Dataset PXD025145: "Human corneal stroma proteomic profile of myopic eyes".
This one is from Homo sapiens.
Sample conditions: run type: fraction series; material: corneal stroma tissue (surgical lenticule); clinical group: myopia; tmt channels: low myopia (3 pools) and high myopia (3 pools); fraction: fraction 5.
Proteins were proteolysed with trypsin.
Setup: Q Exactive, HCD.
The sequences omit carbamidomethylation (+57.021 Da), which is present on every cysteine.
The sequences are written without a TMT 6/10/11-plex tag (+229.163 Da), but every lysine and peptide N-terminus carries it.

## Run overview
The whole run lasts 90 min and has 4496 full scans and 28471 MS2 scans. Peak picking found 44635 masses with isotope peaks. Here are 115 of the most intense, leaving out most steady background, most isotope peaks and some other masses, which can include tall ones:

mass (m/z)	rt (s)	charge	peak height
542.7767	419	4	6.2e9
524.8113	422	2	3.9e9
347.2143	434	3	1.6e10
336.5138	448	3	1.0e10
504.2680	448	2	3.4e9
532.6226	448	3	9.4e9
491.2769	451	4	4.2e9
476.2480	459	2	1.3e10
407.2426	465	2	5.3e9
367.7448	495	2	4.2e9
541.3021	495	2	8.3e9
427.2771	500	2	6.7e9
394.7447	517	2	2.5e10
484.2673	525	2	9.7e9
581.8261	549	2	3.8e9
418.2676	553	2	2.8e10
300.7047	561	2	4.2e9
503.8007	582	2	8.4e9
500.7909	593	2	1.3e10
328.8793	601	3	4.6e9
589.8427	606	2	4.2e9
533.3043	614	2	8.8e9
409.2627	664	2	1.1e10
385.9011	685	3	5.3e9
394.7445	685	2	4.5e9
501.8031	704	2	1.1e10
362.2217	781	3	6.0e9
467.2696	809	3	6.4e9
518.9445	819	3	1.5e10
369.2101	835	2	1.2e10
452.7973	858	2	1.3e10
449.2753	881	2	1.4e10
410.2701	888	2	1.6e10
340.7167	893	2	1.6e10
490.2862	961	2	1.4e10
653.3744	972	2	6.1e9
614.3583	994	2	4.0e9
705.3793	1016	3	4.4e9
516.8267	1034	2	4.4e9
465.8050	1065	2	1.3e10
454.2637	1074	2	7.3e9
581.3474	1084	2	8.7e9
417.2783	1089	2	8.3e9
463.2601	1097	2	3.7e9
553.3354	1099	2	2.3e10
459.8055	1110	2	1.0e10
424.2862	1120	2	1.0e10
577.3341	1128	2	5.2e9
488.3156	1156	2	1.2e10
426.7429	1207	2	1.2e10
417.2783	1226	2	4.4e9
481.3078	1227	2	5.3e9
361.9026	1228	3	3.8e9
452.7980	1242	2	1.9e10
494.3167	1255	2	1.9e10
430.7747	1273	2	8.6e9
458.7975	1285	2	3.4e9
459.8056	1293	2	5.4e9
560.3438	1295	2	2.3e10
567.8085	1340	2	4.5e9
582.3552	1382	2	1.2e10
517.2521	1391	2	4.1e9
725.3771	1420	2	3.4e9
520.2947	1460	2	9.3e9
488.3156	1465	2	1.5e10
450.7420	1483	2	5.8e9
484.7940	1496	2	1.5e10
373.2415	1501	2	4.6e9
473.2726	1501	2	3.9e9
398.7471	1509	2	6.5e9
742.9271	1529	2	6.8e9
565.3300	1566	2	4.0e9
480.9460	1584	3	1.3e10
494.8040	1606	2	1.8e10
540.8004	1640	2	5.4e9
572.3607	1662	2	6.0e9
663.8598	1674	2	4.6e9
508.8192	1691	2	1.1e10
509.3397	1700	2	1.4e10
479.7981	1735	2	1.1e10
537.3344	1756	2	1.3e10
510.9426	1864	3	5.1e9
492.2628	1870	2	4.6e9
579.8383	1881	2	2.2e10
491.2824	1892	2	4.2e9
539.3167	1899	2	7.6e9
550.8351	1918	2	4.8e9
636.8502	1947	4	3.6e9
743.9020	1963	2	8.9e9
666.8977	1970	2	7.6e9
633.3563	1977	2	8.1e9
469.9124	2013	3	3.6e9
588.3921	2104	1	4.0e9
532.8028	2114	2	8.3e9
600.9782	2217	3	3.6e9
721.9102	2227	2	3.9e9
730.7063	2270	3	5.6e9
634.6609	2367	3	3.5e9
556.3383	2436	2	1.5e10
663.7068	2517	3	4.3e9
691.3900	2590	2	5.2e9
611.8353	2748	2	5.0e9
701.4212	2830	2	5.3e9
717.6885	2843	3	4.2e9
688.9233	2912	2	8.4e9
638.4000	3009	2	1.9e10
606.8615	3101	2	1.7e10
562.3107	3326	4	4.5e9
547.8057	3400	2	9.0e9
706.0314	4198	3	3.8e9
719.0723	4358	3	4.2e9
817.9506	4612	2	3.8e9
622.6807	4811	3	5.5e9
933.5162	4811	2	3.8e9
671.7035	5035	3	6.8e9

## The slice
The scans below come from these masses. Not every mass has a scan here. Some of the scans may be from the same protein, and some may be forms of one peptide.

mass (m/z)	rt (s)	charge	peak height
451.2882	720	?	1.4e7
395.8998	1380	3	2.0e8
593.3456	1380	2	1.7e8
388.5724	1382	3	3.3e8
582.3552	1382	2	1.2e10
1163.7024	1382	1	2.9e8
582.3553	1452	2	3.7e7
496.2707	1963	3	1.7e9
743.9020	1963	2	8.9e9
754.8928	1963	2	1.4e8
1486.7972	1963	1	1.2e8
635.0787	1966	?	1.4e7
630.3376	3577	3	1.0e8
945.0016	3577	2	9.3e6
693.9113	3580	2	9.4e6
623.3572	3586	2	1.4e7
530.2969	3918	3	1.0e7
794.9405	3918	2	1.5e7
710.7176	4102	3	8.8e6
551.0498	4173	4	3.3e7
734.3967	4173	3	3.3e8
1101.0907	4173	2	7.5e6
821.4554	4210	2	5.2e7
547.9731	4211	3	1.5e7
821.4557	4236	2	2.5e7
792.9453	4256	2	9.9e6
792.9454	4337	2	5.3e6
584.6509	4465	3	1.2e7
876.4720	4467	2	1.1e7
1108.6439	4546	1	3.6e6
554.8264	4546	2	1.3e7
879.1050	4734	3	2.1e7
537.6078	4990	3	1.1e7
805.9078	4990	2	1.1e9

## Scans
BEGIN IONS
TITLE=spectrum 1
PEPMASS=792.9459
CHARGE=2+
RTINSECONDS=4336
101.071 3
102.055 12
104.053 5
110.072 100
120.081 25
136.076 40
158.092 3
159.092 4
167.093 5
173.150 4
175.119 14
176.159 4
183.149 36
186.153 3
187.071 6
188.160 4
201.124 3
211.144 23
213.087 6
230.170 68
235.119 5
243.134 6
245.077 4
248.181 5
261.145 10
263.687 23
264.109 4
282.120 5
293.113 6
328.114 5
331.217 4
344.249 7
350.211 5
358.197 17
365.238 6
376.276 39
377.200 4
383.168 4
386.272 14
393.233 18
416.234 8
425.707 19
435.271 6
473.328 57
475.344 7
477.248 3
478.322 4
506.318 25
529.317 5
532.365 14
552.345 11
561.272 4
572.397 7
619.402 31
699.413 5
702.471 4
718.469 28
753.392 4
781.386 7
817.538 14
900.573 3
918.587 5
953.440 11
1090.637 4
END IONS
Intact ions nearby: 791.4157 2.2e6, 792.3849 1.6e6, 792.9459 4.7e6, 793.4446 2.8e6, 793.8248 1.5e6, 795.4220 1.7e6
Proposed sequence: YLIVVTDGHPLE
Posterior probability: 99%
Protein: Collagen alpha-1(VI) chain (COL6A1, P12109)
Marked peaks: 102.055: E immonium, 110.072: H immonium, 136.076: Y immonium, 230.170: whole tag, 243.134: y2-H2O, 261.145: y2, 358.197: y3, 365.238: a1, 393.233: b1, 477.248: y4-H2O, 478.322: a2, 506.318: b2, 619.402: b3, 718.469: b4, 817.538: b5, 900.573: b6-H2O, 918.587: b6, 1090.637: b8

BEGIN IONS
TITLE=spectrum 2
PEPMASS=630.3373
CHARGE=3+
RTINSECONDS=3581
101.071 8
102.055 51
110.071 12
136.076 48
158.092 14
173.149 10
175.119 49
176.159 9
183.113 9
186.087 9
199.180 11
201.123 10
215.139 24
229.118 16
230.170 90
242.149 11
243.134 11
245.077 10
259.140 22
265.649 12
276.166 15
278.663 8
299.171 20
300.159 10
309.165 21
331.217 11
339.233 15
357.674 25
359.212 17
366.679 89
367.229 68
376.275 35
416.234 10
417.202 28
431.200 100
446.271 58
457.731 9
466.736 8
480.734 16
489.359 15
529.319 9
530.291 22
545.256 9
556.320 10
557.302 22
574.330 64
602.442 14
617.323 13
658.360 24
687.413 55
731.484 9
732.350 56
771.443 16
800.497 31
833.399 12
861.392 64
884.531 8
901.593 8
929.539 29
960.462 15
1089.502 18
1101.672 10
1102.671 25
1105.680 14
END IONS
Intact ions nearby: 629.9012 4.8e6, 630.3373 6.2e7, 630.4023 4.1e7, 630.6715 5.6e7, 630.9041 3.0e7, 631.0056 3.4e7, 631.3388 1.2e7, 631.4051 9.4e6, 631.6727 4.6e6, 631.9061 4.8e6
Proposed sequence: HYSDEVEIIQGLTR
Posterior probability: 99%
Protein: Collagen alpha-1(VI) chain (COL6A1, P12109)
Marked peaks: 101.071: Q immonium, 102.055: E immonium, 110.071: H immonium, 136.076: Y immonium, 158.092: y1-NH3, 175.119: y1, 186.087: int(QG), 201.123: int(EV-CO), 215.139: int(LT), 229.118: int(EV), 230.170: whole tag, 242.149: int(IQ), 243.134: int(EI), 245.077: int(DE), 259.140: y2-NH3, 265.649: b2++, 276.166: y2, 278.663: y5-H2O++, 299.171: int(IQG), 300.159: b3-H2O++, 309.165: b3++, 339.233: a1, 357.674: b4-H2O++, 366.679: b4++, 367.229: b1, 431.200: b5++, 446.271: y4, 480.734: b6++, 530.291: b2, 545.256: b7++, 556.320: y5-H2O, 557.302: y5-NH3, 574.330: y5, 617.323: b3, 687.413: y6, 732.350: b4, 800.497: y7, 833.399: a5, 861.392: b5, 929.539: y8, 960.462: b6, 1089.502: b7

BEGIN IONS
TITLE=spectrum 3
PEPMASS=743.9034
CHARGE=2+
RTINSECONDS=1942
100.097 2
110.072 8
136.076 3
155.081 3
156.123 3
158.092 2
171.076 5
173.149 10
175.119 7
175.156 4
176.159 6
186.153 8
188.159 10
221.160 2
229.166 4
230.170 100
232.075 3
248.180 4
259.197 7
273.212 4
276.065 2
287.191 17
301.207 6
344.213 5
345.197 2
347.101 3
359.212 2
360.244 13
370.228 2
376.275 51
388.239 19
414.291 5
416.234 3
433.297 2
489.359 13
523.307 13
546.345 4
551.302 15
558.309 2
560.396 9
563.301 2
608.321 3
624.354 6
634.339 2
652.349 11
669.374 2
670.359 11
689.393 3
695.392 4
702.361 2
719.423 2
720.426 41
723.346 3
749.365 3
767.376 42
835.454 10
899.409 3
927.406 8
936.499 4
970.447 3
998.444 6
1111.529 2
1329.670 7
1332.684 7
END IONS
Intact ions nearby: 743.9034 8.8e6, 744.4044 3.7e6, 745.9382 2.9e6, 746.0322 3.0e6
Proposed sequence: GTYTDCAIK
Posterior probability: 99%
Protein: Collagen alpha-1(VI) chain (COL6A1, P12109)
Marked peaks: 136.076: Y immonium, 230.170: whole tag, 232.075: int(CA), 259.197: a1, 276.065: int(DC), 287.191: b1, 347.101: int(DCA), 360.244: a2, 370.228: b2-H2O, 376.275: y1, 388.239: b2, 489.359: y2, 523.307: a3, 551.302: b3, 560.396: y3, 624.354: a4, 634.339: b4-H2O, 652.349: b4, 720.426: y4, 749.365: b5-H2O, 767.376: b5, 835.454: y5, 899.409: a6, 927.406: b6, 936.499: y6, 970.447: a7, 998.444: b7, 1111.529: b8

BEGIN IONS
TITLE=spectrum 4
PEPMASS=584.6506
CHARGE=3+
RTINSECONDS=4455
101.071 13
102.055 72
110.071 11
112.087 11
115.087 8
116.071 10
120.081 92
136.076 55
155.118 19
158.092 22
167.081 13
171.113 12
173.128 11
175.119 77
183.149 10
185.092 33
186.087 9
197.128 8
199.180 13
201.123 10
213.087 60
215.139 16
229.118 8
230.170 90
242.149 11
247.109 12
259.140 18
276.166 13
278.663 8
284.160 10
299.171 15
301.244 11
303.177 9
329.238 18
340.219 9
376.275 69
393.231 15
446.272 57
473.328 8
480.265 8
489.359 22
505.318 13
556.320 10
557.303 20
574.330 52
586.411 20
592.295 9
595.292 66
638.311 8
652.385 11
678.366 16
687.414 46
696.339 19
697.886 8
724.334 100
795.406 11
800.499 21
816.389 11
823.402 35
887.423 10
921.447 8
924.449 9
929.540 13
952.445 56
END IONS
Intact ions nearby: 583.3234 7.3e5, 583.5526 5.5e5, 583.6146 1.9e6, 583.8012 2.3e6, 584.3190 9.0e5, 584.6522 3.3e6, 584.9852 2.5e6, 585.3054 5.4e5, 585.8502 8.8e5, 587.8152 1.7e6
Against scan 2, the neutral mass is about 137.06 Da lighter. Shared peaks include scan 2's y1, y2, y4, y5, y6, y7 and y8. Moved by the same mass: scan 2's b2 to 393.231 (b1 here), b3 to 480.265 (b2 here), b4 to 595.292 (b3 here), b5 to 724.334 (b4 here), b6 to 823.402 (b5 here).
Proposed sequence: YSDEVEIIQGLTR
Posterior probability: 99%
Protein: Collagen alpha-1(VI) chain (COL6A1, P12109)
Marked peaks: 101.071: Q immonium, 102.055: E immonium, 112.087: R-NH3 immonium, 136.076: Y immonium, 158.092: y1-NH3, 171.113: int(GL), 175.119: y1, 186.087: int(QG), 197.128: int(LT-H2O), 201.123: int(EV-CO), 215.139: int(LT), 229.118: int(EV), 230.170: whole tag, 242.149: int(IQ), 259.140: y2-NH3, 276.166: y2, 278.663: y5-H2O++, 299.171: int(IQG), 393.231: b1, 446.272: y4, 480.265: b2, 556.320: y5-H2O, 557.303: y5-NH3, 574.330: y5, 595.292: b3, 687.414: y6, 696.339: a4, 724.334: b4, 795.406: a5, 800.499: y7, 823.402: b5, 924.449: a6, 929.540: y8, 952.445: b6

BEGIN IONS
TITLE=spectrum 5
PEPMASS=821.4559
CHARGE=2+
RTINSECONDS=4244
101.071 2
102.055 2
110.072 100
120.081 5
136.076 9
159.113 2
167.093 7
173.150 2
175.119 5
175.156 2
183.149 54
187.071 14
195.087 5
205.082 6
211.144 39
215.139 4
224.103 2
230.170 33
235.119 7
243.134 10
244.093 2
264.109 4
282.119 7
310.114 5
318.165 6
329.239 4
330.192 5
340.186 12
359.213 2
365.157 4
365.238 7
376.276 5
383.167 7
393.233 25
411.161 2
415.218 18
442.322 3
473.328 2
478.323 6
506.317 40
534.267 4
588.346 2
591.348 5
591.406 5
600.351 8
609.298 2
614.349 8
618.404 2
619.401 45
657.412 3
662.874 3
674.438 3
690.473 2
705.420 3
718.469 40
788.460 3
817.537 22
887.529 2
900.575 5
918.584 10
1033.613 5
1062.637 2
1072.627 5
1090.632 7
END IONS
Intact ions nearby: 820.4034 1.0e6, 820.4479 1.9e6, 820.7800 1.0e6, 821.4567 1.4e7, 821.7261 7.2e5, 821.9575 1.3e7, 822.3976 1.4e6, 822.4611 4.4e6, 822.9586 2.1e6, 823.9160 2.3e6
Relative to scan 1, the neutral mass is about 57.02 Da heavier. The peaks in common include that scan's b1, b2, b3, b4, b5, b6 and b8. Moved by the same mass: scan 1's y2 to 318.165 (y3 here), y3 to 415.218 (y4 here).
Proposed sequence: YLIVVTDGHPLEG
Posterior probability: 99%
Protein: Collagen alpha-1(VI) chain (COL6A1, P12109)
Marked peaks: 102.055: E immonium, 110.072: H immonium, 136.076: Y immonium, 167.093: int(GH-CO), 183.149: int(PL-CO), 187.071: y2-H2O, 195.087: int(GH), 205.082: y2, 211.144: int(PL), 215.139: int(LE-CO), 230.170: whole tag, 235.119: int(HP), 243.134: int(LE), 310.114: int(DGH), 318.165: y3, 340.186: int(PLE), 365.238: a1, 393.233: b1, 411.161: int(TDGH), 415.218: y4, 478.323: a2, 506.317: b2, 534.267: y5-H2O, 591.406: a3, 609.298: y6, 614.349: b9++, 619.401: b3, 662.874: b10++, 690.473: a4, 718.469: b4, 817.537: b5, 900.575: b6-H2O, 918.584: b6, 1033.613: b7, 1062.637: a8, 1072.627: b8-H2O, 1090.632: b8

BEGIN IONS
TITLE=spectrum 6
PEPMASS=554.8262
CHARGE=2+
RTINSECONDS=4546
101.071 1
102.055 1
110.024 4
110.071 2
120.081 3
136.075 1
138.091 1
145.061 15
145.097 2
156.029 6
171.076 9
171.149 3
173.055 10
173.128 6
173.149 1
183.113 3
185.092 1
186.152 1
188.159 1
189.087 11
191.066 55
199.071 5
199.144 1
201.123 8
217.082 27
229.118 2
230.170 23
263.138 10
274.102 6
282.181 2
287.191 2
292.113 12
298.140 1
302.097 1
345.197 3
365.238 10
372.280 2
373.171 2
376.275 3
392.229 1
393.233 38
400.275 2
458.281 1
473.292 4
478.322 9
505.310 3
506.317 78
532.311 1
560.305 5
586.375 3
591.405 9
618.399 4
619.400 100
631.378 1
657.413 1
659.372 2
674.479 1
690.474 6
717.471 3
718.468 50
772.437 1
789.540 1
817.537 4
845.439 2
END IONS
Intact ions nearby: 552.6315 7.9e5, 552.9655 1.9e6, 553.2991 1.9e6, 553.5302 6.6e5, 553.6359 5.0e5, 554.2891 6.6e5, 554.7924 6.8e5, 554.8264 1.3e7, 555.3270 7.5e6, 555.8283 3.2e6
Compared with scan 1, this peptide measures about 476.24 Da lighter. The peaks in common include that scan's b1, b2, b3, b4 and b5.
Proposed sequence: YLIVVTDG
Posterior probability: 98%
Protein: Collagen alpha-1(VI) chain (COL6A1, P12109)
Marked peaks: 136.075: Y immonium, 171.149: int(VV-CO), 173.055: y2-H2O, 173.128: int(VT-CO), 183.113: int(VT-H2O), 189.087: int(TD-CO), 191.066: y2, 199.071: int(TD-H2O), 199.144: int(VV), 201.123: int(VT), 217.082: int(TD), 230.170: whole tag, 274.102: y3-H2O, 292.113: y3, 365.238: a1, 373.171: y4-H2O, 393.233: b1, 478.322: a2, 506.317: b2, 591.405: a3, 619.400: b3, 690.474: a4, 718.468: b4, 789.540: a5, 817.537: b5

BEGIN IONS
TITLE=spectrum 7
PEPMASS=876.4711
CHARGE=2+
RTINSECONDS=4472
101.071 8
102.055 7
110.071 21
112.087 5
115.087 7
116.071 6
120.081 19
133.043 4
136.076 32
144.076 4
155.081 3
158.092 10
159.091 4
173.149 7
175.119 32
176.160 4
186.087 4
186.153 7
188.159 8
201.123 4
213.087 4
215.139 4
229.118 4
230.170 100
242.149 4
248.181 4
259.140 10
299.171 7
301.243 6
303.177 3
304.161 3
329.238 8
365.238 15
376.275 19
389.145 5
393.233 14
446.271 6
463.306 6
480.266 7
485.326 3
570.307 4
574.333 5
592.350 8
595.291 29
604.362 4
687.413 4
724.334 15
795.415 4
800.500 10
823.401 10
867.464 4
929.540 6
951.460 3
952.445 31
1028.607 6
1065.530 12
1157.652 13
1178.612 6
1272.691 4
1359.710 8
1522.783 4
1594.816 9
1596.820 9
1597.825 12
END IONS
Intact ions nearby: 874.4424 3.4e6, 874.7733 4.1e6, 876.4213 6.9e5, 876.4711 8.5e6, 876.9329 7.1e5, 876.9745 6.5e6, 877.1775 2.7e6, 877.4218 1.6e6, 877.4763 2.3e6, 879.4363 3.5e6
The same neutral mass as scan 4, at another charge and at about the same time. The peaks in common include that scan's b5, b6, y1, y4, y5, y6, y7 and y8.
Proposed sequence: YSDEVEIIQGLTR
Posterior probability: 99%
Protein: Collagen alpha-1(VI) chain (COL6A1, P12109)
Marked peaks: 101.071: Q immonium, 102.055: E immonium, 112.087: R-NH3 immonium, 136.076: Y immonium, 158.092: y1-NH3, 175.119: y1, 186.087: int(QG), 201.123: int(EV-CO), 215.139: int(LT), 229.118: int(EV), 230.170: whole tag, 242.149: int(IQ), 259.140: y2-NH3, 299.171: int(IQG), 365.238: a1, 393.233: b1, 446.271: y4, 480.266: b2, 574.333: y5, 595.291: b3, 687.413: y6, 724.334: b4, 800.500: y7, 823.401: b5, 867.464: precursor-H2O++, 929.540: y8, 952.445: b6, 1028.607: y9, 1065.530: b7, 1157.652: y10, 1178.612: b8, 1359.710: y12

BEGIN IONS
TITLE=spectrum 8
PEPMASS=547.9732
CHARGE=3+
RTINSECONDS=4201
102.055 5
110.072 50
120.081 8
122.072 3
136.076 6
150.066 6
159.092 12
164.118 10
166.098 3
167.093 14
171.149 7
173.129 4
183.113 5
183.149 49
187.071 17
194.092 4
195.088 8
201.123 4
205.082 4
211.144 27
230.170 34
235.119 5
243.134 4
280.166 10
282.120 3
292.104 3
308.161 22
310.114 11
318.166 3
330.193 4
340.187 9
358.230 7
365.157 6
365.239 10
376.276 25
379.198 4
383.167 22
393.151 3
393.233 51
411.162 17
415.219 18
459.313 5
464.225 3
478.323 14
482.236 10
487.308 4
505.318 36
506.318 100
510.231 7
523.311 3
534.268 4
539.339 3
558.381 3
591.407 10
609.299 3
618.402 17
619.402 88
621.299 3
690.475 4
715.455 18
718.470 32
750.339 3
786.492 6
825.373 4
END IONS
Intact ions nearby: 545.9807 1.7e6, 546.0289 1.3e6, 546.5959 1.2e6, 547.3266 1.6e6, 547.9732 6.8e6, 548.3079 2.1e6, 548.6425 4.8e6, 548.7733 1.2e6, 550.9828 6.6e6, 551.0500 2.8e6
Same neutral mass as scan 5, at another charge. Shared peaks include scan 5's b1, b2, b3, b4, y2, y3, y4 and y6.
Proposed sequence: YLIVVTDGHPLEG
Posterior probability: 99%
Protein: Collagen alpha-1(VI) chain (COL6A1, P12109)
Marked peaks: 102.055: E immonium, 110.072: H immonium, 136.076: Y immonium, 167.093: int(GH-CO), 173.129: int(VT-CO), 183.113: int(VT-H2O), 183.149: int(PL-CO), 187.071: y2-H2O, 195.088: int(GH), 201.123: int(VT), 205.082: y2, 211.144: int(PL), 230.170: whole tag, 235.119: int(HP), 243.134: int(LE), 310.114: int(DGH), 318.166: y3, 340.187: int(PLE), 365.239: a1, 393.233: b1, 411.162: int(TDGH), 415.219: y4, 478.323: a2, 506.318: b2, 534.268: y5-H2O, 591.407: a3, 609.299: y6, 619.402: b3, 690.475: a4, 718.470: b4, 825.373: y8

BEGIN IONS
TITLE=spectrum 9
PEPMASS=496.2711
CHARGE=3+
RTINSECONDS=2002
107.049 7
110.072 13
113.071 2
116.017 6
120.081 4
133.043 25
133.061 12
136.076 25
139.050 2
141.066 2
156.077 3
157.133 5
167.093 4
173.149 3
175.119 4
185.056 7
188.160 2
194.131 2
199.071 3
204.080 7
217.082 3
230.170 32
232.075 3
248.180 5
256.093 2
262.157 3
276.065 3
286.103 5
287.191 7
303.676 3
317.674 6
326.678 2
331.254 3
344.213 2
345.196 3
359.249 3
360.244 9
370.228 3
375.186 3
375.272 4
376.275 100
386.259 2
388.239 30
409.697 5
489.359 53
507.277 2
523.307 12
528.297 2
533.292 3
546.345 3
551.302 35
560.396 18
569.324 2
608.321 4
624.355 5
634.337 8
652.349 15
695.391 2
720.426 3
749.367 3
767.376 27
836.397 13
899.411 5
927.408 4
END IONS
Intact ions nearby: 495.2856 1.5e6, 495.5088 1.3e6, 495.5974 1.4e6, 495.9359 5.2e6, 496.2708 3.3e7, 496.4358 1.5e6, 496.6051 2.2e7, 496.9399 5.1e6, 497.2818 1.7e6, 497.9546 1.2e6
The same neutral mass as scan 3, at another charge. The peaks in common include scan 3's b3, b4, b5, b6, y1, y2, y3 and y4.
Proposed sequence: GTYTDCAIK
Posterior probability: 99%
Protein: Collagen alpha-1(VI) chain (COL6A1, P12109)
Marked peaks: 133.043: C(cam) immonium, 136.076: Y immonium, 199.071: int(TD-H2O), 204.080: int(CA-CO), 217.082: int(TD), 230.170: whole tag, 232.075: int(CA), 276.065: int(DC), 287.191: b1, 359.249: y1-NH3, 360.244: a2, 370.228: b2-H2O, 376.275: y1, 388.239: b2, 489.359: y2, 523.307: a3, 533.292: b3-H2O, 551.302: b3, 560.396: y3, 624.355: a4, 634.337: b4-H2O, 652.349: b4, 720.426: y4, 749.367: b5-H2O, 767.376: b5, 899.411: a6, 927.408: b6

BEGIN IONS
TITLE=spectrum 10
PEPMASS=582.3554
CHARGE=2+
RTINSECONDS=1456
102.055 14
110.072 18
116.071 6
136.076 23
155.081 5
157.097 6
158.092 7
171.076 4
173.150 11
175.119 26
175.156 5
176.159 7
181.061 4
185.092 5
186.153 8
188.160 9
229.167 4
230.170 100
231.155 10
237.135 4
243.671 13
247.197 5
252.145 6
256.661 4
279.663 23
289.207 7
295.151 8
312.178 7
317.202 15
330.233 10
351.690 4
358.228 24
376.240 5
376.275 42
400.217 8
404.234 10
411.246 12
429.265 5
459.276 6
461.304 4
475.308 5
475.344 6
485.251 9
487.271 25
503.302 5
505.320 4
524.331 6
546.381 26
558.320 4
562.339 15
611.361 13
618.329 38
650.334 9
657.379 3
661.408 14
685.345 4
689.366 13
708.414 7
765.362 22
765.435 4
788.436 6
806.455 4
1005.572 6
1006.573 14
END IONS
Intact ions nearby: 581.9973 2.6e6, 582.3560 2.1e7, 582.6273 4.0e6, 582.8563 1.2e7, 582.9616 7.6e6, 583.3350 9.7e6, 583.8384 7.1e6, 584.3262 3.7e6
Proposed sequence: SSVDAVK
Posterior probability: 99%
Protein: Collagen alpha-1(VI) chain (COL6A1, P12109)
Marked peaks: 230.170: whole tag, 289.207: a1, 317.202: b1, 376.240: a2, 376.275: y1, 404.234: b2, 475.308: a3, 475.344: y2, 503.302: b3, 546.381: y3, 618.329: b4, 661.408: y4, 689.366: b5, 788.436: b6
Probably mixed in: QEYDESGPSIVHR, 3+, precursor 582.63. Ions: 175.119: y1, 312.178: y2, 411.246: y3, 487.271: b2, 524.331: y4, 611.361: y5, 650.334: b3, 708.414: y6, 765.362: b4, 765.435: y7

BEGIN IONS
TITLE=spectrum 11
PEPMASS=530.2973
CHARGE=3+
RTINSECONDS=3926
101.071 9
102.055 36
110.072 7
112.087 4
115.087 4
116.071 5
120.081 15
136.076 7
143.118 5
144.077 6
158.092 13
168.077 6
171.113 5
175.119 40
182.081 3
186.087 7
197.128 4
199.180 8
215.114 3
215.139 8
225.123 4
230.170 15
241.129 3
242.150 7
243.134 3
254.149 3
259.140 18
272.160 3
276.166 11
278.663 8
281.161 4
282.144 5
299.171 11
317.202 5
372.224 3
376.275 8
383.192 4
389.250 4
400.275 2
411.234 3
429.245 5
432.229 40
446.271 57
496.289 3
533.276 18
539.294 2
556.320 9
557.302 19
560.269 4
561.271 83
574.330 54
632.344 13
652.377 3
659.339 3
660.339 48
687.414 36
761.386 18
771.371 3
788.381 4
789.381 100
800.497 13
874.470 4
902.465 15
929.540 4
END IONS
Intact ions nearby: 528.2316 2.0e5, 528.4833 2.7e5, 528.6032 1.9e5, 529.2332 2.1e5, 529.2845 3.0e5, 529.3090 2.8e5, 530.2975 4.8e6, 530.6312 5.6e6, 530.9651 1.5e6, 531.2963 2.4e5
Compared with scan 7, the neutral mass is about 163.06 Da lighter. The peaks in common include scan 7's y1, y4, y5, y6, y7 and y8. Moved by the same mass: scan 7's b2 to 317.202 (b1 here), b3 to 432.229 (b2 here), b4 to 561.271 (b3 here), b5 to 660.339 (b4 here), b6 to 789.381 (b5 here).
Proposed sequence: SDEVEIIQGLTR
Posterior probability: 99%
Protein: Collagen alpha-1(VI) chain (COL6A1, P12109)
Marked peaks: 101.071: Q immonium, 102.055: E immonium, 112.087: R-NH3 immonium, 143.118: int(GL-CO), 158.092: y1-NH3, 171.113: int(GL), 175.119: y1, 186.087: int(QG), 197.128: int(LT-H2O), 215.139: int(LT), 225.123: int(EI-H2O), 230.170: whole tag, 242.150: int(IQ), 243.134: int(EI), 254.149: int(GLT-H2O), 259.140: y2-NH3, 272.160: int(GLT), 276.166: y2, 278.663: y5-H2O++, 299.171: int(IQG), 317.202: b1, 372.224: y3-NH3, 389.250: y3, 429.245: y4-NH3, 432.229: b2, 446.271: y4, 533.276: a3, 556.320: y5-H2O, 557.302: y5-NH3, 561.271: b3, 574.330: y5, 632.344: a4, 660.339: b4, 687.414: y6, 761.386: a5, 771.371: b5-H2O, 789.381: b5, 800.497: y7, 874.470: a6, 902.465: b6, 929.540: y8

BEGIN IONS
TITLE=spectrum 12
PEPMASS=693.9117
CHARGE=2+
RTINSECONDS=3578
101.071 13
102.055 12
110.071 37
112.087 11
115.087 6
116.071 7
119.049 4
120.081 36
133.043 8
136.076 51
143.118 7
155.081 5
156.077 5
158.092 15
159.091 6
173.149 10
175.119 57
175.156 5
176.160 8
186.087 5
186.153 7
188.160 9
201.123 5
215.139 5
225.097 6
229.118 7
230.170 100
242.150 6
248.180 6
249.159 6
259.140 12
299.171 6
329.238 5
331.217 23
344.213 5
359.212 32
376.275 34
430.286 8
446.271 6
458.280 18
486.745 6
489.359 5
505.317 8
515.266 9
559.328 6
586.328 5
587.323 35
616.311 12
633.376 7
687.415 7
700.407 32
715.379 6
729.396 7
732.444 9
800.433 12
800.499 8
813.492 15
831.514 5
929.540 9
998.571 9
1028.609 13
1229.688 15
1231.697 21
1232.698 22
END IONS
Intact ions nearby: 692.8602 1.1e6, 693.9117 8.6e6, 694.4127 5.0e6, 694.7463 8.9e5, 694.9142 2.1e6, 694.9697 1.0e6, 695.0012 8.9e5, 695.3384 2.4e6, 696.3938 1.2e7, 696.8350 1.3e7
Relative to scan 11, this peptide measures about 202.06 Da lighter. Recurring here: that scan's y1, y4, y6, y7 and y8. Moved by the same mass: scan 11's b3 to 359.212 (b1 here), b4 to 458.280 (b2 here), b5 to 587.323 (b3 here), b6 to 700.407 (b4 here).
Proposed sequence: EVEIIQGLTR
Posterior probability: 99%
Protein: Collagen alpha-1(VI) chain (COL6A1, P12109)
Marked peaks: 101.071: Q immonium, 102.055: E immonium, 112.087: R-NH3 immonium, 158.092: y1-NH3, 175.119: y1, 230.170: whole tag, 259.140: y2-NH3, 299.171: int(IQG), 331.217: a1, 344.213: y6++, 359.212: b1, 430.286: a2, 446.271: y4, 458.280: b2, 559.328: a3, 587.323: b3, 687.415: y6, 700.407: b4, 800.499: y7, 813.492: b5, 929.540: y8, 998.571: b7, 1028.609: y9

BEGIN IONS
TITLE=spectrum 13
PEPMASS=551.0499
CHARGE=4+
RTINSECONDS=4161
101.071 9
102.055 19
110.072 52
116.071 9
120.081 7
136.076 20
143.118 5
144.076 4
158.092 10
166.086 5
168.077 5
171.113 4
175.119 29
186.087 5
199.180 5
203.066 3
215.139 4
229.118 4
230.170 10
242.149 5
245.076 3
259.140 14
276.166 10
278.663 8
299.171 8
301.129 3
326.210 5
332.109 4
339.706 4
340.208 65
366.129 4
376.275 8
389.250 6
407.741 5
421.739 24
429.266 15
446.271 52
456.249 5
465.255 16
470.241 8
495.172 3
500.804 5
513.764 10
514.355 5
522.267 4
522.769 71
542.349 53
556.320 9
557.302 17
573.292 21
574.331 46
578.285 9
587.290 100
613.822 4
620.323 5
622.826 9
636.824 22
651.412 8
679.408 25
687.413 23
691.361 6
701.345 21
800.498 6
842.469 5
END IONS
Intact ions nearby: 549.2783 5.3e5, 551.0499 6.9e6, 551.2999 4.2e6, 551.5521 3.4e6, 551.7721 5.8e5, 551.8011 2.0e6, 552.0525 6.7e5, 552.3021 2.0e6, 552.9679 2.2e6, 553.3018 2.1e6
Compared with scan 2, this peptide measures about 312.18 Da heavier. The peaks in common include that scan's y1, y2, y4, y5, y6 and y7. Moved by the same mass, divided by the ion's charge: that scan's b1 to 679.408 (b5 here), b2 to 842.469 (b6 here), b2++ to 421.739 (b6++ here), b3++ to 465.255 (b7++ here), b4++ to 522.769 (b8++ here).
Proposed sequence: AGALHYSDEVEIIQGLTR
Posterior probability: 99%
Protein: Collagen alpha-1(VI) chain (COL6A1, P12109)
Marked peaks: 101.071: Q immonium, 102.055: E immonium, 110.072: H immonium, 136.076: Y immonium, 143.118: int(GL-CO), 158.092: y1-NH3, 171.113: int(GL), 175.119: y1, 186.087: int(QG), 203.066: int(SD), 215.139: int(LT), 229.118: int(EV), 230.170: whole tag, 242.149: int(IQ), 245.076: int(DE), 259.140: y2-NH3, 276.166: y2, 278.663: y5-H2O++, 299.171: int(IQG), 301.129: int(HY), 332.109: int(SDE), 340.208: b5++, 366.129: int(YSD), 389.250: y3, 421.739: b6++, 429.266: b3, 446.271: y4, 456.249: b7-H2O++, 465.255: b7++, 495.172: int(YSDE), 513.764: b8-H2O++, 514.355: a4, 522.769: b8++, 542.349: b4, 556.320: y5-H2O, 557.302: y5-NH3, 574.331: y5, 578.285: b9-H2O++, 587.290: b9++, 636.824: b10++, 651.412: a5, 679.408: b5, 687.413: y6, 701.345: b11++, 800.498: y7, 842.469: b6

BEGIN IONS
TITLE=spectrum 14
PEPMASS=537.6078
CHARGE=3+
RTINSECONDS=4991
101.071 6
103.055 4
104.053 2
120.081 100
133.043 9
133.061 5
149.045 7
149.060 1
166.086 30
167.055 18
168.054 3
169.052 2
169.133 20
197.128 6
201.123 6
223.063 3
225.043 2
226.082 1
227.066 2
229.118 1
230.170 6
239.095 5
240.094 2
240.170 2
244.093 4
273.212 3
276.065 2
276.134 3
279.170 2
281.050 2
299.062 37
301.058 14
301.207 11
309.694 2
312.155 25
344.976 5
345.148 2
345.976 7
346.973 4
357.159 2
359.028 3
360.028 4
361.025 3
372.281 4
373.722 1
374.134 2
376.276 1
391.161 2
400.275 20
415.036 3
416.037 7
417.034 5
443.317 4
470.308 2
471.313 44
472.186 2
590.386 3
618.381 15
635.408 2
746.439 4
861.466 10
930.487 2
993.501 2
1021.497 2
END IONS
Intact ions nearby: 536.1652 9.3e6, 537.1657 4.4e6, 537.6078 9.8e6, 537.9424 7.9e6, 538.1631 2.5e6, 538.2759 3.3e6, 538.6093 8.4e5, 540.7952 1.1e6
Proposed sequence: AVAFQDCPVDLF
Posterior probability: 99%
Protein: Collagen alpha-1(VI) chain (COL6A1, P12109)
Marked peaks: 101.071: Q immonium, 120.081: F immonium, 133.043: C(cam) immonium, 166.086: y1, 169.133: int(PV-CO), 197.128: int(PV), 201.123: int(DL-CO), 229.118: int(DL), 230.170: whole tag, 244.093: int(QD), 273.212: a1, 276.065: int(DC), 276.134: int(FQ), 279.170: y2, 301.207: b1, 312.155: int(PVD), 357.159: int(CPV), 372.281: a2, 391.161: int(FQD), 400.275: b2, 443.317: a3, 471.313: b3, 472.186: int(DCPV), 590.386: a4, 618.381: b4, 746.439: b5, 861.466: b6, 993.501: a7, 1021.497: b7

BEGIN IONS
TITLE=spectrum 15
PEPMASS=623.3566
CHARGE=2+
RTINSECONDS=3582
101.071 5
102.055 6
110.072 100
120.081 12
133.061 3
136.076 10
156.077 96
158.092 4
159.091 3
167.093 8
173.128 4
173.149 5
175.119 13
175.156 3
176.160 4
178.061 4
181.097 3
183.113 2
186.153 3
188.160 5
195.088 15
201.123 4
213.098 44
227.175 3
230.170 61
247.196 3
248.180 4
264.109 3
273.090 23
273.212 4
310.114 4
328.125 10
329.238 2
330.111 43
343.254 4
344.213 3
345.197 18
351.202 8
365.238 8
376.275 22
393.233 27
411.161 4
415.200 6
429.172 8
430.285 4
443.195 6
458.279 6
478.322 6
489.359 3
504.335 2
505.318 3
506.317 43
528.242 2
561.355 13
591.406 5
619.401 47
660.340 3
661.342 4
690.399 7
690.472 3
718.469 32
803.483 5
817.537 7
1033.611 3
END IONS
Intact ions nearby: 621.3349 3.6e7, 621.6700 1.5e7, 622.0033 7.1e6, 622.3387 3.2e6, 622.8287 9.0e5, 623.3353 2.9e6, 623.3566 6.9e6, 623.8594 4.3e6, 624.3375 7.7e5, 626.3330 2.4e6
Compared with scan 6, the neutral mass is about 137.06 Da heavier. Recurring here: that scan's b1, b2, b3, b4 and b5. Shifted by that mass: that scan's y2 to 328.125 (y3 here), y3 to 429.172 (y4 here).
Proposed sequence: YLIVVTDGH
Posterior probability: 99%
Protein: Collagen alpha-1(VI) chain (COL6A1, P12109)
Marked peaks: 110.072: H immonium, 136.076: Y immonium, 156.077: y1, 173.128: int(VT-CO), 183.113: int(VT-H2O), 195.088: y2-H2O, 201.123: int(VT), 213.098: y2, 227.175: int(LI), 230.170: whole tag, 310.114: y3-H2O, 328.125: y3, 365.238: a1, 393.233: b1, 411.161: y4-H2O, 429.172: y4, 478.322: a2, 506.317: b2, 528.242: y5, 591.406: a3, 619.401: b3, 690.472: a4, 718.469: b4, 817.537: b5, 1033.611: b7

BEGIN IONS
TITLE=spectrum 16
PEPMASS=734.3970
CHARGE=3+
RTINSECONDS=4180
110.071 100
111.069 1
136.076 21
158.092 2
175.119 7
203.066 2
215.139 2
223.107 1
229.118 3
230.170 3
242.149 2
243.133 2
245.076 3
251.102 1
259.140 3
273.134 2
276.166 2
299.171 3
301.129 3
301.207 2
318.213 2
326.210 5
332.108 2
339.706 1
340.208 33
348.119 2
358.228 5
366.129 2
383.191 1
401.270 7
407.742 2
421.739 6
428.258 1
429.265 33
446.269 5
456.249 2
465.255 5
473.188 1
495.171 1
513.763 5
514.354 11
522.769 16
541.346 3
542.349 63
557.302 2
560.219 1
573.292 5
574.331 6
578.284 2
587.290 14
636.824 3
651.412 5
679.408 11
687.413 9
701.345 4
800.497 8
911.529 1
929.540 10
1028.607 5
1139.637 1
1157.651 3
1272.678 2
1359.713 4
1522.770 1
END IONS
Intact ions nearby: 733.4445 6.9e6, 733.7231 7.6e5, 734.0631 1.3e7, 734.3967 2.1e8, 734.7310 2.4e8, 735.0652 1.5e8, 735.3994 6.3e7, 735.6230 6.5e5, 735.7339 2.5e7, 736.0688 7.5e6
The same neutral mass as scan 13, in a different charge state and at about the same time. Shared peaks include scan 13's b10++, b11++, y1, y2, y4, y5, y6 and y7.
Proposed sequence: AGALHYSDEVEIIQGLTR
Posterior probability: 99%
Protein: Collagen alpha-1(VI) chain (COL6A1, P12109)
Marked peaks: 110.071: H immonium, 136.076: Y immonium, 158.092: y1-NH3, 175.119: y1, 203.066: int(SD), 215.139: int(LT), 223.107: int(YS-CO), 229.118: int(EV), 230.170: whole tag, 242.149: int(IQ), 243.133: int(EI), 245.076: int(DE), 251.102: int(YS), 259.140: y2-NH3, 273.134: int(HY-CO), 276.166: y2, 299.171: int(IQG), 301.129: int(HY), 301.207: b1, 332.108: int(SDE), 340.208: b5++, 348.119: int(YSD-H2O), 358.228: b2, 366.129: int(YSD), 401.270: a3, 421.739: b6++, 428.258: y4-H2O, 429.265: b3, 446.269: y4, 456.249: b7-H2O++, 465.255: b7++, 473.188: int(DEVE), 495.171: int(YSDE), 513.763: b8-H2O++, 514.354: a4, 522.769: b8++, 542.349: b4, 557.302: y5-NH3, 574.331: y5, 578.284: b9-H2O++, 587.290: b9++, 636.824: b10++, 651.412: a5, 679.408: b5, 687.413: y6, 701.345: b11++, 800.497: y7, 911.529: y8-H2O, 929.540: y8, 1028.607: y9, 1139.637: y10-H2O, 1157.651: y10, 1272.678: y11, 1359.713: y12, 1522.770: y13

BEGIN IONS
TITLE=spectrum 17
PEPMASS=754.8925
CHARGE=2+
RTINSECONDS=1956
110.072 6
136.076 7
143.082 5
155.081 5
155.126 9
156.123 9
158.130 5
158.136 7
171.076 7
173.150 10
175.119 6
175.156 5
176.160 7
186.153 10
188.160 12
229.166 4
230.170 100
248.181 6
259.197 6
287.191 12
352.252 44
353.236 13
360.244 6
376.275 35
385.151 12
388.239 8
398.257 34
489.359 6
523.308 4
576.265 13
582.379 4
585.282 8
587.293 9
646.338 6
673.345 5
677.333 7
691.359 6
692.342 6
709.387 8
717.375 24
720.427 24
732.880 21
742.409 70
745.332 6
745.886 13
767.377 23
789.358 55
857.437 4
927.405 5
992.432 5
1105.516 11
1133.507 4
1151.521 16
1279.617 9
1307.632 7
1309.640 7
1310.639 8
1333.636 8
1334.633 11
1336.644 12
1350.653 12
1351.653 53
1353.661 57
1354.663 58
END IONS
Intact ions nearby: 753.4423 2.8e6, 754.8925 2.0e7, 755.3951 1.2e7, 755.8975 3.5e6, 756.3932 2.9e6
Proposed sequence: unidentified

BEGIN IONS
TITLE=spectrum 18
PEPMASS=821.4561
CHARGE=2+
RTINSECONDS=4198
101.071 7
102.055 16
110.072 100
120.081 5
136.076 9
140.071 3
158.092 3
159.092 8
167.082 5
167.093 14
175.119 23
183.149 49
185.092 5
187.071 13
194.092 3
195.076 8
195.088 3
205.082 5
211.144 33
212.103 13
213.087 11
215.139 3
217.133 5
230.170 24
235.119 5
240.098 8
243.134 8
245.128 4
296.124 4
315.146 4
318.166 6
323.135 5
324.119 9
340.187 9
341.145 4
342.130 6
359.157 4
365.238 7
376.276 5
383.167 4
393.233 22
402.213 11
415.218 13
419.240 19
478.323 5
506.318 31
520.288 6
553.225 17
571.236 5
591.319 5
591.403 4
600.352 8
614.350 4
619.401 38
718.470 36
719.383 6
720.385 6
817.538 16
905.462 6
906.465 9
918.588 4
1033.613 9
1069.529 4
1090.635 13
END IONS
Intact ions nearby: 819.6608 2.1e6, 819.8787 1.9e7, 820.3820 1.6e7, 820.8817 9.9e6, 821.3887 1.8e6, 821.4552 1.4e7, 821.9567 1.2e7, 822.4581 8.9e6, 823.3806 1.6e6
Same neutral mass as scan 8, at another charge and at about the same time. Recurring here: scan 8's b1, b2, b3, b4, y2, y3 and y4.
Proposed sequence: YLIVVTDGHPLEG
Posterior probability: 99%
Protein: Collagen alpha-1(VI) chain (COL6A1, P12109)
Marked peaks: 102.055: E immonium, 110.072: H immonium, 136.076: Y immonium, 167.093: int(GH-CO), 183.149: int(PL-CO), 187.071: y2-H2O, 195.088: int(GH), 205.082: y2, 211.144: int(PL), 215.139: int(LE-CO), 230.170: whole tag, 235.119: int(HP), 243.134: int(LE), 318.166: y3, 340.187: int(PLE), 365.238: a1, 393.233: b1, 415.218: y4, 478.323: a2, 506.318: b2, 591.403: a3, 614.350: b9++, 619.401: b3, 718.470: b4, 817.538: b5, 918.588: b6, 1033.613: b7, 1090.635: b8

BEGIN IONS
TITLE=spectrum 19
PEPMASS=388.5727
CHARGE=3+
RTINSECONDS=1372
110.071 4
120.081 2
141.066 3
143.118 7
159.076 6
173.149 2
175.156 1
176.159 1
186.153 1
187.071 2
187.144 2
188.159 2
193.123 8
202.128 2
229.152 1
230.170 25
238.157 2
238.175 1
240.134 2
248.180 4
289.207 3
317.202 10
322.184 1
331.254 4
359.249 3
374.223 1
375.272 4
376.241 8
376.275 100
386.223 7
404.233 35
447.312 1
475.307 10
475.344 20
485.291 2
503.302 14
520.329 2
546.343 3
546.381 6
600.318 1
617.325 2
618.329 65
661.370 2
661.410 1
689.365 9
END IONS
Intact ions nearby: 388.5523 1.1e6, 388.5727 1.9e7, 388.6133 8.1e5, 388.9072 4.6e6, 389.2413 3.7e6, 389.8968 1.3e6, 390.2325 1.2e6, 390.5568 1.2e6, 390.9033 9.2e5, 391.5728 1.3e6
Same neutral mass as scan 10, in a different charge state. Recurring here: that scan's b2, b3, b4, b5, y1, y2, y3 and y4.
Proposed sequence: SSVDAVK
Posterior probability: 99%
Protein: Collagen alpha-1(VI) chain (COL6A1, P12109)
Marked peaks: 159.076: int(DA-CO), 187.071: int(DA), 230.170: whole tag, 238.175: y2++, 289.207: a1, 317.202: b1, 359.249: y1-NH3, 376.241: a2, 376.275: y1, 386.223: b2-H2O, 404.233: b2, 475.307: a3, 475.344: y2, 485.291: b3-H2O, 503.302: b3, 546.381: y3, 600.318: b4-H2O, 618.329: b4, 661.370: a5, 661.410: y4, 689.365: b5

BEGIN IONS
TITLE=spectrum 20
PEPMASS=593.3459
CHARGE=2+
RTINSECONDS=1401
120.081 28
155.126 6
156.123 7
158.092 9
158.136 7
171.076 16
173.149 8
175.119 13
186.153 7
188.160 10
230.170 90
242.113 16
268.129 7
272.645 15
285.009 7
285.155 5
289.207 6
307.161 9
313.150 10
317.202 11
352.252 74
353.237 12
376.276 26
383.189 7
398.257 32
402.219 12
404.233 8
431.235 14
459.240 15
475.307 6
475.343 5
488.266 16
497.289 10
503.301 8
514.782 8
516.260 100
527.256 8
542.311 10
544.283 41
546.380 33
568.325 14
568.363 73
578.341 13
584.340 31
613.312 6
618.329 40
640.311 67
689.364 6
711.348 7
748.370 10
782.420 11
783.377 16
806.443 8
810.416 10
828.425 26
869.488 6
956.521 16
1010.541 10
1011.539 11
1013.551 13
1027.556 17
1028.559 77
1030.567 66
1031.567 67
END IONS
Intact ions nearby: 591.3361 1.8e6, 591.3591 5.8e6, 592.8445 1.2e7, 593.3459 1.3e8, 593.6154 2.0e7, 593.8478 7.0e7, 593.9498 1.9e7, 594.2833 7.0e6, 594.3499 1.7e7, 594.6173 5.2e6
Relative to scan 19, the neutral mass is about 21.98 Da heavier. Recurring here: that scan's b1, b2, b3, y1, y2 and y3. Shifted by that mass: scan 19's b4 to 640.311, b5 to 711.348.
Proposed sequence: SSVDAVK with a sodium ion in place of a proton (+21.982 Da) (unlocalised)
Posterior probability: 90%
Protein: Collagen alpha-1(VI) chain (COL6A1, P12109)
Marked peaks: 230.170: whole tag, 289.207: a1, 317.202: b1, 376.276: y1, 404.233: b2, 475.307: a3, 475.343: y2, 503.301: b3, 546.380: y3, 584.340: precursor-H2O++, 640.311: b4, 711.348: b5, 782.420: a6, 810.416: b6, 869.488: y6

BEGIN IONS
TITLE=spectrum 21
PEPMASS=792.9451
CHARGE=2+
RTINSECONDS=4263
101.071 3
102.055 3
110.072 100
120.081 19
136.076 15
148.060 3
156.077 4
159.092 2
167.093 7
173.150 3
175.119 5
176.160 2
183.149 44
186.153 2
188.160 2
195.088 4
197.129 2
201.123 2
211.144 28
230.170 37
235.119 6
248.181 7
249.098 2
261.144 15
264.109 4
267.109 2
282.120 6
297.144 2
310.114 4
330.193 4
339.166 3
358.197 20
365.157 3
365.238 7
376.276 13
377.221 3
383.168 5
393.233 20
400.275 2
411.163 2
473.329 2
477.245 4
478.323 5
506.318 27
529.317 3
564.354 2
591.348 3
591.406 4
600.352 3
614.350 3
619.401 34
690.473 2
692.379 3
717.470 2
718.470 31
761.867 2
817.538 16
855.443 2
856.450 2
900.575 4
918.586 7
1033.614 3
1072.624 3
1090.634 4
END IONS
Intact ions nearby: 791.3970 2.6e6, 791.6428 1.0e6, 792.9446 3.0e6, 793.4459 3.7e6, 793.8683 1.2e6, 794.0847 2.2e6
The same precursor as scan 1. The peaks in common include scan 1's b2, b3, b4, b5, b6, b8, y2 and y3.
Proposed sequence: YLIVVTDGHPLE
Posterior probability: 99%
Protein: Collagen alpha-1(VI) chain (COL6A1, P12109)
Marked peaks: 102.055: E immonium, 110.072: H immonium, 136.076: Y immonium, 148.060: y1, 167.093: int(GH-CO), 183.149: int(PL-CO), 195.088: int(GH), 201.123: int(VT), 211.144: int(PL), 230.170: whole tag, 235.119: int(HP), 261.144: y2, 310.114: int(DGH), 358.197: y3, 365.238: a1, 393.233: b1, 411.163: int(TDGH), 477.245: y4-H2O, 478.323: a2, 506.318: b2, 591.406: a3, 614.350: b9++, 619.401: b3, 690.473: a4, 718.470: b4, 817.538: b5, 900.575: b6-H2O, 918.586: b6, 1033.614: b7, 1072.624: b8-H2O, 1090.634: b8

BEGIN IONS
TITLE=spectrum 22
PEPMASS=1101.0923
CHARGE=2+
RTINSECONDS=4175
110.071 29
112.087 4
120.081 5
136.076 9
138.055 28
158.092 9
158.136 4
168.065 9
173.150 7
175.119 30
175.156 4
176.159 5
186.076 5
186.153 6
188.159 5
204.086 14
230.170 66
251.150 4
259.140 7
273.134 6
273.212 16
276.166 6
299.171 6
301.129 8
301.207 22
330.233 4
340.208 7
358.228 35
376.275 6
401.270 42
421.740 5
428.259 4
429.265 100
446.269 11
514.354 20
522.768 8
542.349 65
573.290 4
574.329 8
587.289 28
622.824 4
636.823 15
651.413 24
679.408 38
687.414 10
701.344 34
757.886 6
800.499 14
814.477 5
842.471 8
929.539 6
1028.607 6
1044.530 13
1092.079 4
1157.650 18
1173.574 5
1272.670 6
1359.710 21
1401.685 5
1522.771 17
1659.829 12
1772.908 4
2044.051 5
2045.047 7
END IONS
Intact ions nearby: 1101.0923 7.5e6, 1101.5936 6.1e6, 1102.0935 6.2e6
Same neutral mass as scan 13, in a different charge state and at about the same time. The peaks in common include scan 13's b10++, b11++, y1, y2, y4, y5, y6 and y7.
Proposed sequence: AGALHYSDEVEIIQGLTR
Posterior probability: 99%
Protein: Collagen alpha-1(VI) chain (COL6A1, P12109)
Marked peaks: 110.071: H immonium, 112.087: R-NH3 immonium, 136.076: Y immonium, 158.092: y1-NH3, 175.119: y1, 230.170: whole tag, 251.150: int(LH), 259.140: y2-NH3, 273.134: int(HY-CO), 273.212: a1, 276.166: y2, 299.171: int(IQG), 301.129: int(HY), 301.207: b1, 330.233: a2, 358.228: b2, 401.270: a3, 428.259: y4-H2O, 429.265: b3, 446.269: y4, 514.354: a4, 542.349: b4, 574.329: y5, 587.289: b9++, 636.823: b10++, 651.413: a5, 679.408: b5, 687.414: y6, 701.344: b11++, 757.886: b12++, 800.499: y7, 814.477: a6, 842.471: b6, 929.539: y8, 1028.607: y9, 1044.530: b8, 1092.079: precursor-H2O++, 1157.650: y10, 1173.574: b9, 1272.670: y11, 1359.710: y12, 1401.685: b11, 1522.771: y13, 1659.829: y14, 1772.908: y15

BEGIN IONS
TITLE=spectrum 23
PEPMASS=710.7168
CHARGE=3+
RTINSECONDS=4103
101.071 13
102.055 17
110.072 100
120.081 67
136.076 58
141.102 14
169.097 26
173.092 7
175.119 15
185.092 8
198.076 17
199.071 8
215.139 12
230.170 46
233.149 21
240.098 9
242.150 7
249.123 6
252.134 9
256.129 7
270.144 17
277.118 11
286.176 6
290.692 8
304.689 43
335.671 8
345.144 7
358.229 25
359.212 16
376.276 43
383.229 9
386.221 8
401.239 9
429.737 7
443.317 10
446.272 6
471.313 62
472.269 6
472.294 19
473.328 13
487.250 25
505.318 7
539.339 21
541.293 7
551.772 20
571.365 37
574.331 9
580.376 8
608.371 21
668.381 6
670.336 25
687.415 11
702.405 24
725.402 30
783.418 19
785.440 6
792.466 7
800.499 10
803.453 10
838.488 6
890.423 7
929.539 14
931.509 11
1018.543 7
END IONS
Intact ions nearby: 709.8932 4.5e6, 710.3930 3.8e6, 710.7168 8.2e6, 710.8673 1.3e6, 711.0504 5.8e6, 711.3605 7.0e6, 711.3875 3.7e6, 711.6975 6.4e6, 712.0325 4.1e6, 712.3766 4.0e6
Relative to scan 16, this peptide measures about 71.04 Da lighter. Shared peaks include that scan's y1, y4, y5, y6, y7 and y8. Moved by the same mass, divided by the ion's charge: that scan's b3 to 358.229 (b2 here), b4 to 471.313 (b3 here), b5 to 608.371 (b4 here), b5++ to 304.689 (b4++ here), b6++ to 386.221 (b5++ here).
Proposed sequence: GALHYSDEVEIIQGLTR
Posterior probability: 99%
Protein: Collagen alpha-1(VI) chain (COL6A1, P12109)
Marked peaks: 101.071: Q immonium, 102.055: E immonium, 110.072: H immonium, 136.076: Y immonium, 175.119: y1, 230.170: whole tag, 304.689: b4++, 358.229: b2, 386.221: b5++, 429.737: b6++, 443.317: a3, 446.272: y4, 471.313: b3, 487.250: b7++, 551.772: b8++, 574.331: y5, 580.376: a4, 608.371: b4, 687.415: y6, 800.499: y7, 929.539: y8

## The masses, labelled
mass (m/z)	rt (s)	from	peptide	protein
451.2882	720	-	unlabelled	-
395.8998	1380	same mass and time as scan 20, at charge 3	SSVDAVK with a sodium ion in place of a proton (+21.982 Da); the site is not settled	COL6A1
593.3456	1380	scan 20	SSVDAVK with a sodium ion in place of a proton (+21.982 Da) (unlocalised)	COL6A1
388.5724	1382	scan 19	SSVDAVK	COL6A1
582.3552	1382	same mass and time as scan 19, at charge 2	SSVDAVK	COL6A1
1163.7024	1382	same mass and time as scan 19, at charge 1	SSVDAVK	COL6A1
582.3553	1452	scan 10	SSVDAVK	COL6A1
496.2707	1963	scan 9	GTYTDCAIK	COL6A1
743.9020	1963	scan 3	GTYTDCAIK	COL6A1
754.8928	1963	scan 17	unlabelled	-
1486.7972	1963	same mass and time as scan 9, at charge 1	GTYTDCAIK	COL6A1
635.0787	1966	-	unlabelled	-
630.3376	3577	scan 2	HYSDEVEIIQGLTR	COL6A1
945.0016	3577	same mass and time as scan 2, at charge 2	HYSDEVEIIQGLTR	COL6A1
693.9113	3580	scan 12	EVEIIQGLTR	COL6A1
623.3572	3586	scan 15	YLIVVTDGH	COL6A1
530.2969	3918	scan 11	SDEVEIIQGLTR	COL6A1
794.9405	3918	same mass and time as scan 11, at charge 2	SDEVEIIQGLTR	COL6A1
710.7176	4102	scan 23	GALHYSDEVEIIQGLTR	COL6A1
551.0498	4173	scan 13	AGALHYSDEVEIIQGLTR	COL6A1
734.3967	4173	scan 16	AGALHYSDEVEIIQGLTR	COL6A1
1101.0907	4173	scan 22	AGALHYSDEVEIIQGLTR	COL6A1
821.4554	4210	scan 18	YLIVVTDGHPLEG	COL6A1
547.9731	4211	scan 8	YLIVVTDGHPLEG	COL6A1
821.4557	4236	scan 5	YLIVVTDGHPLEG	COL6A1
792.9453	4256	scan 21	YLIVVTDGHPLE	COL6A1
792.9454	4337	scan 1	YLIVVTDGHPLE	COL6A1
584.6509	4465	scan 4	YSDEVEIIQGLTR	COL6A1
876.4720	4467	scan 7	YSDEVEIIQGLTR	COL6A1
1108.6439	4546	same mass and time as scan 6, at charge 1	YLIVVTDG	COL6A1
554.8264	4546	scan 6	YLIVVTDG	COL6A1
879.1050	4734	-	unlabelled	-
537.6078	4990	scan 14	AVAFQDCPVDLF	COL6A1
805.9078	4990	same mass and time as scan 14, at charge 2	AVAFQDCPVDLF	COL6A1

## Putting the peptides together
- Scans 1, 2, 3, 4, 5, 6, 7, 8, 9, 10, 11, 12, 13, 14, 15, 16, 18, 19, 20, 21, 22 and 23: 13 peptides of Collagen alpha-1(VI) chain (COL6A1, P12109). These scans cover residues 28-39, 88-105, 115-121, 126-134 and 152-164 of its 1028 residues.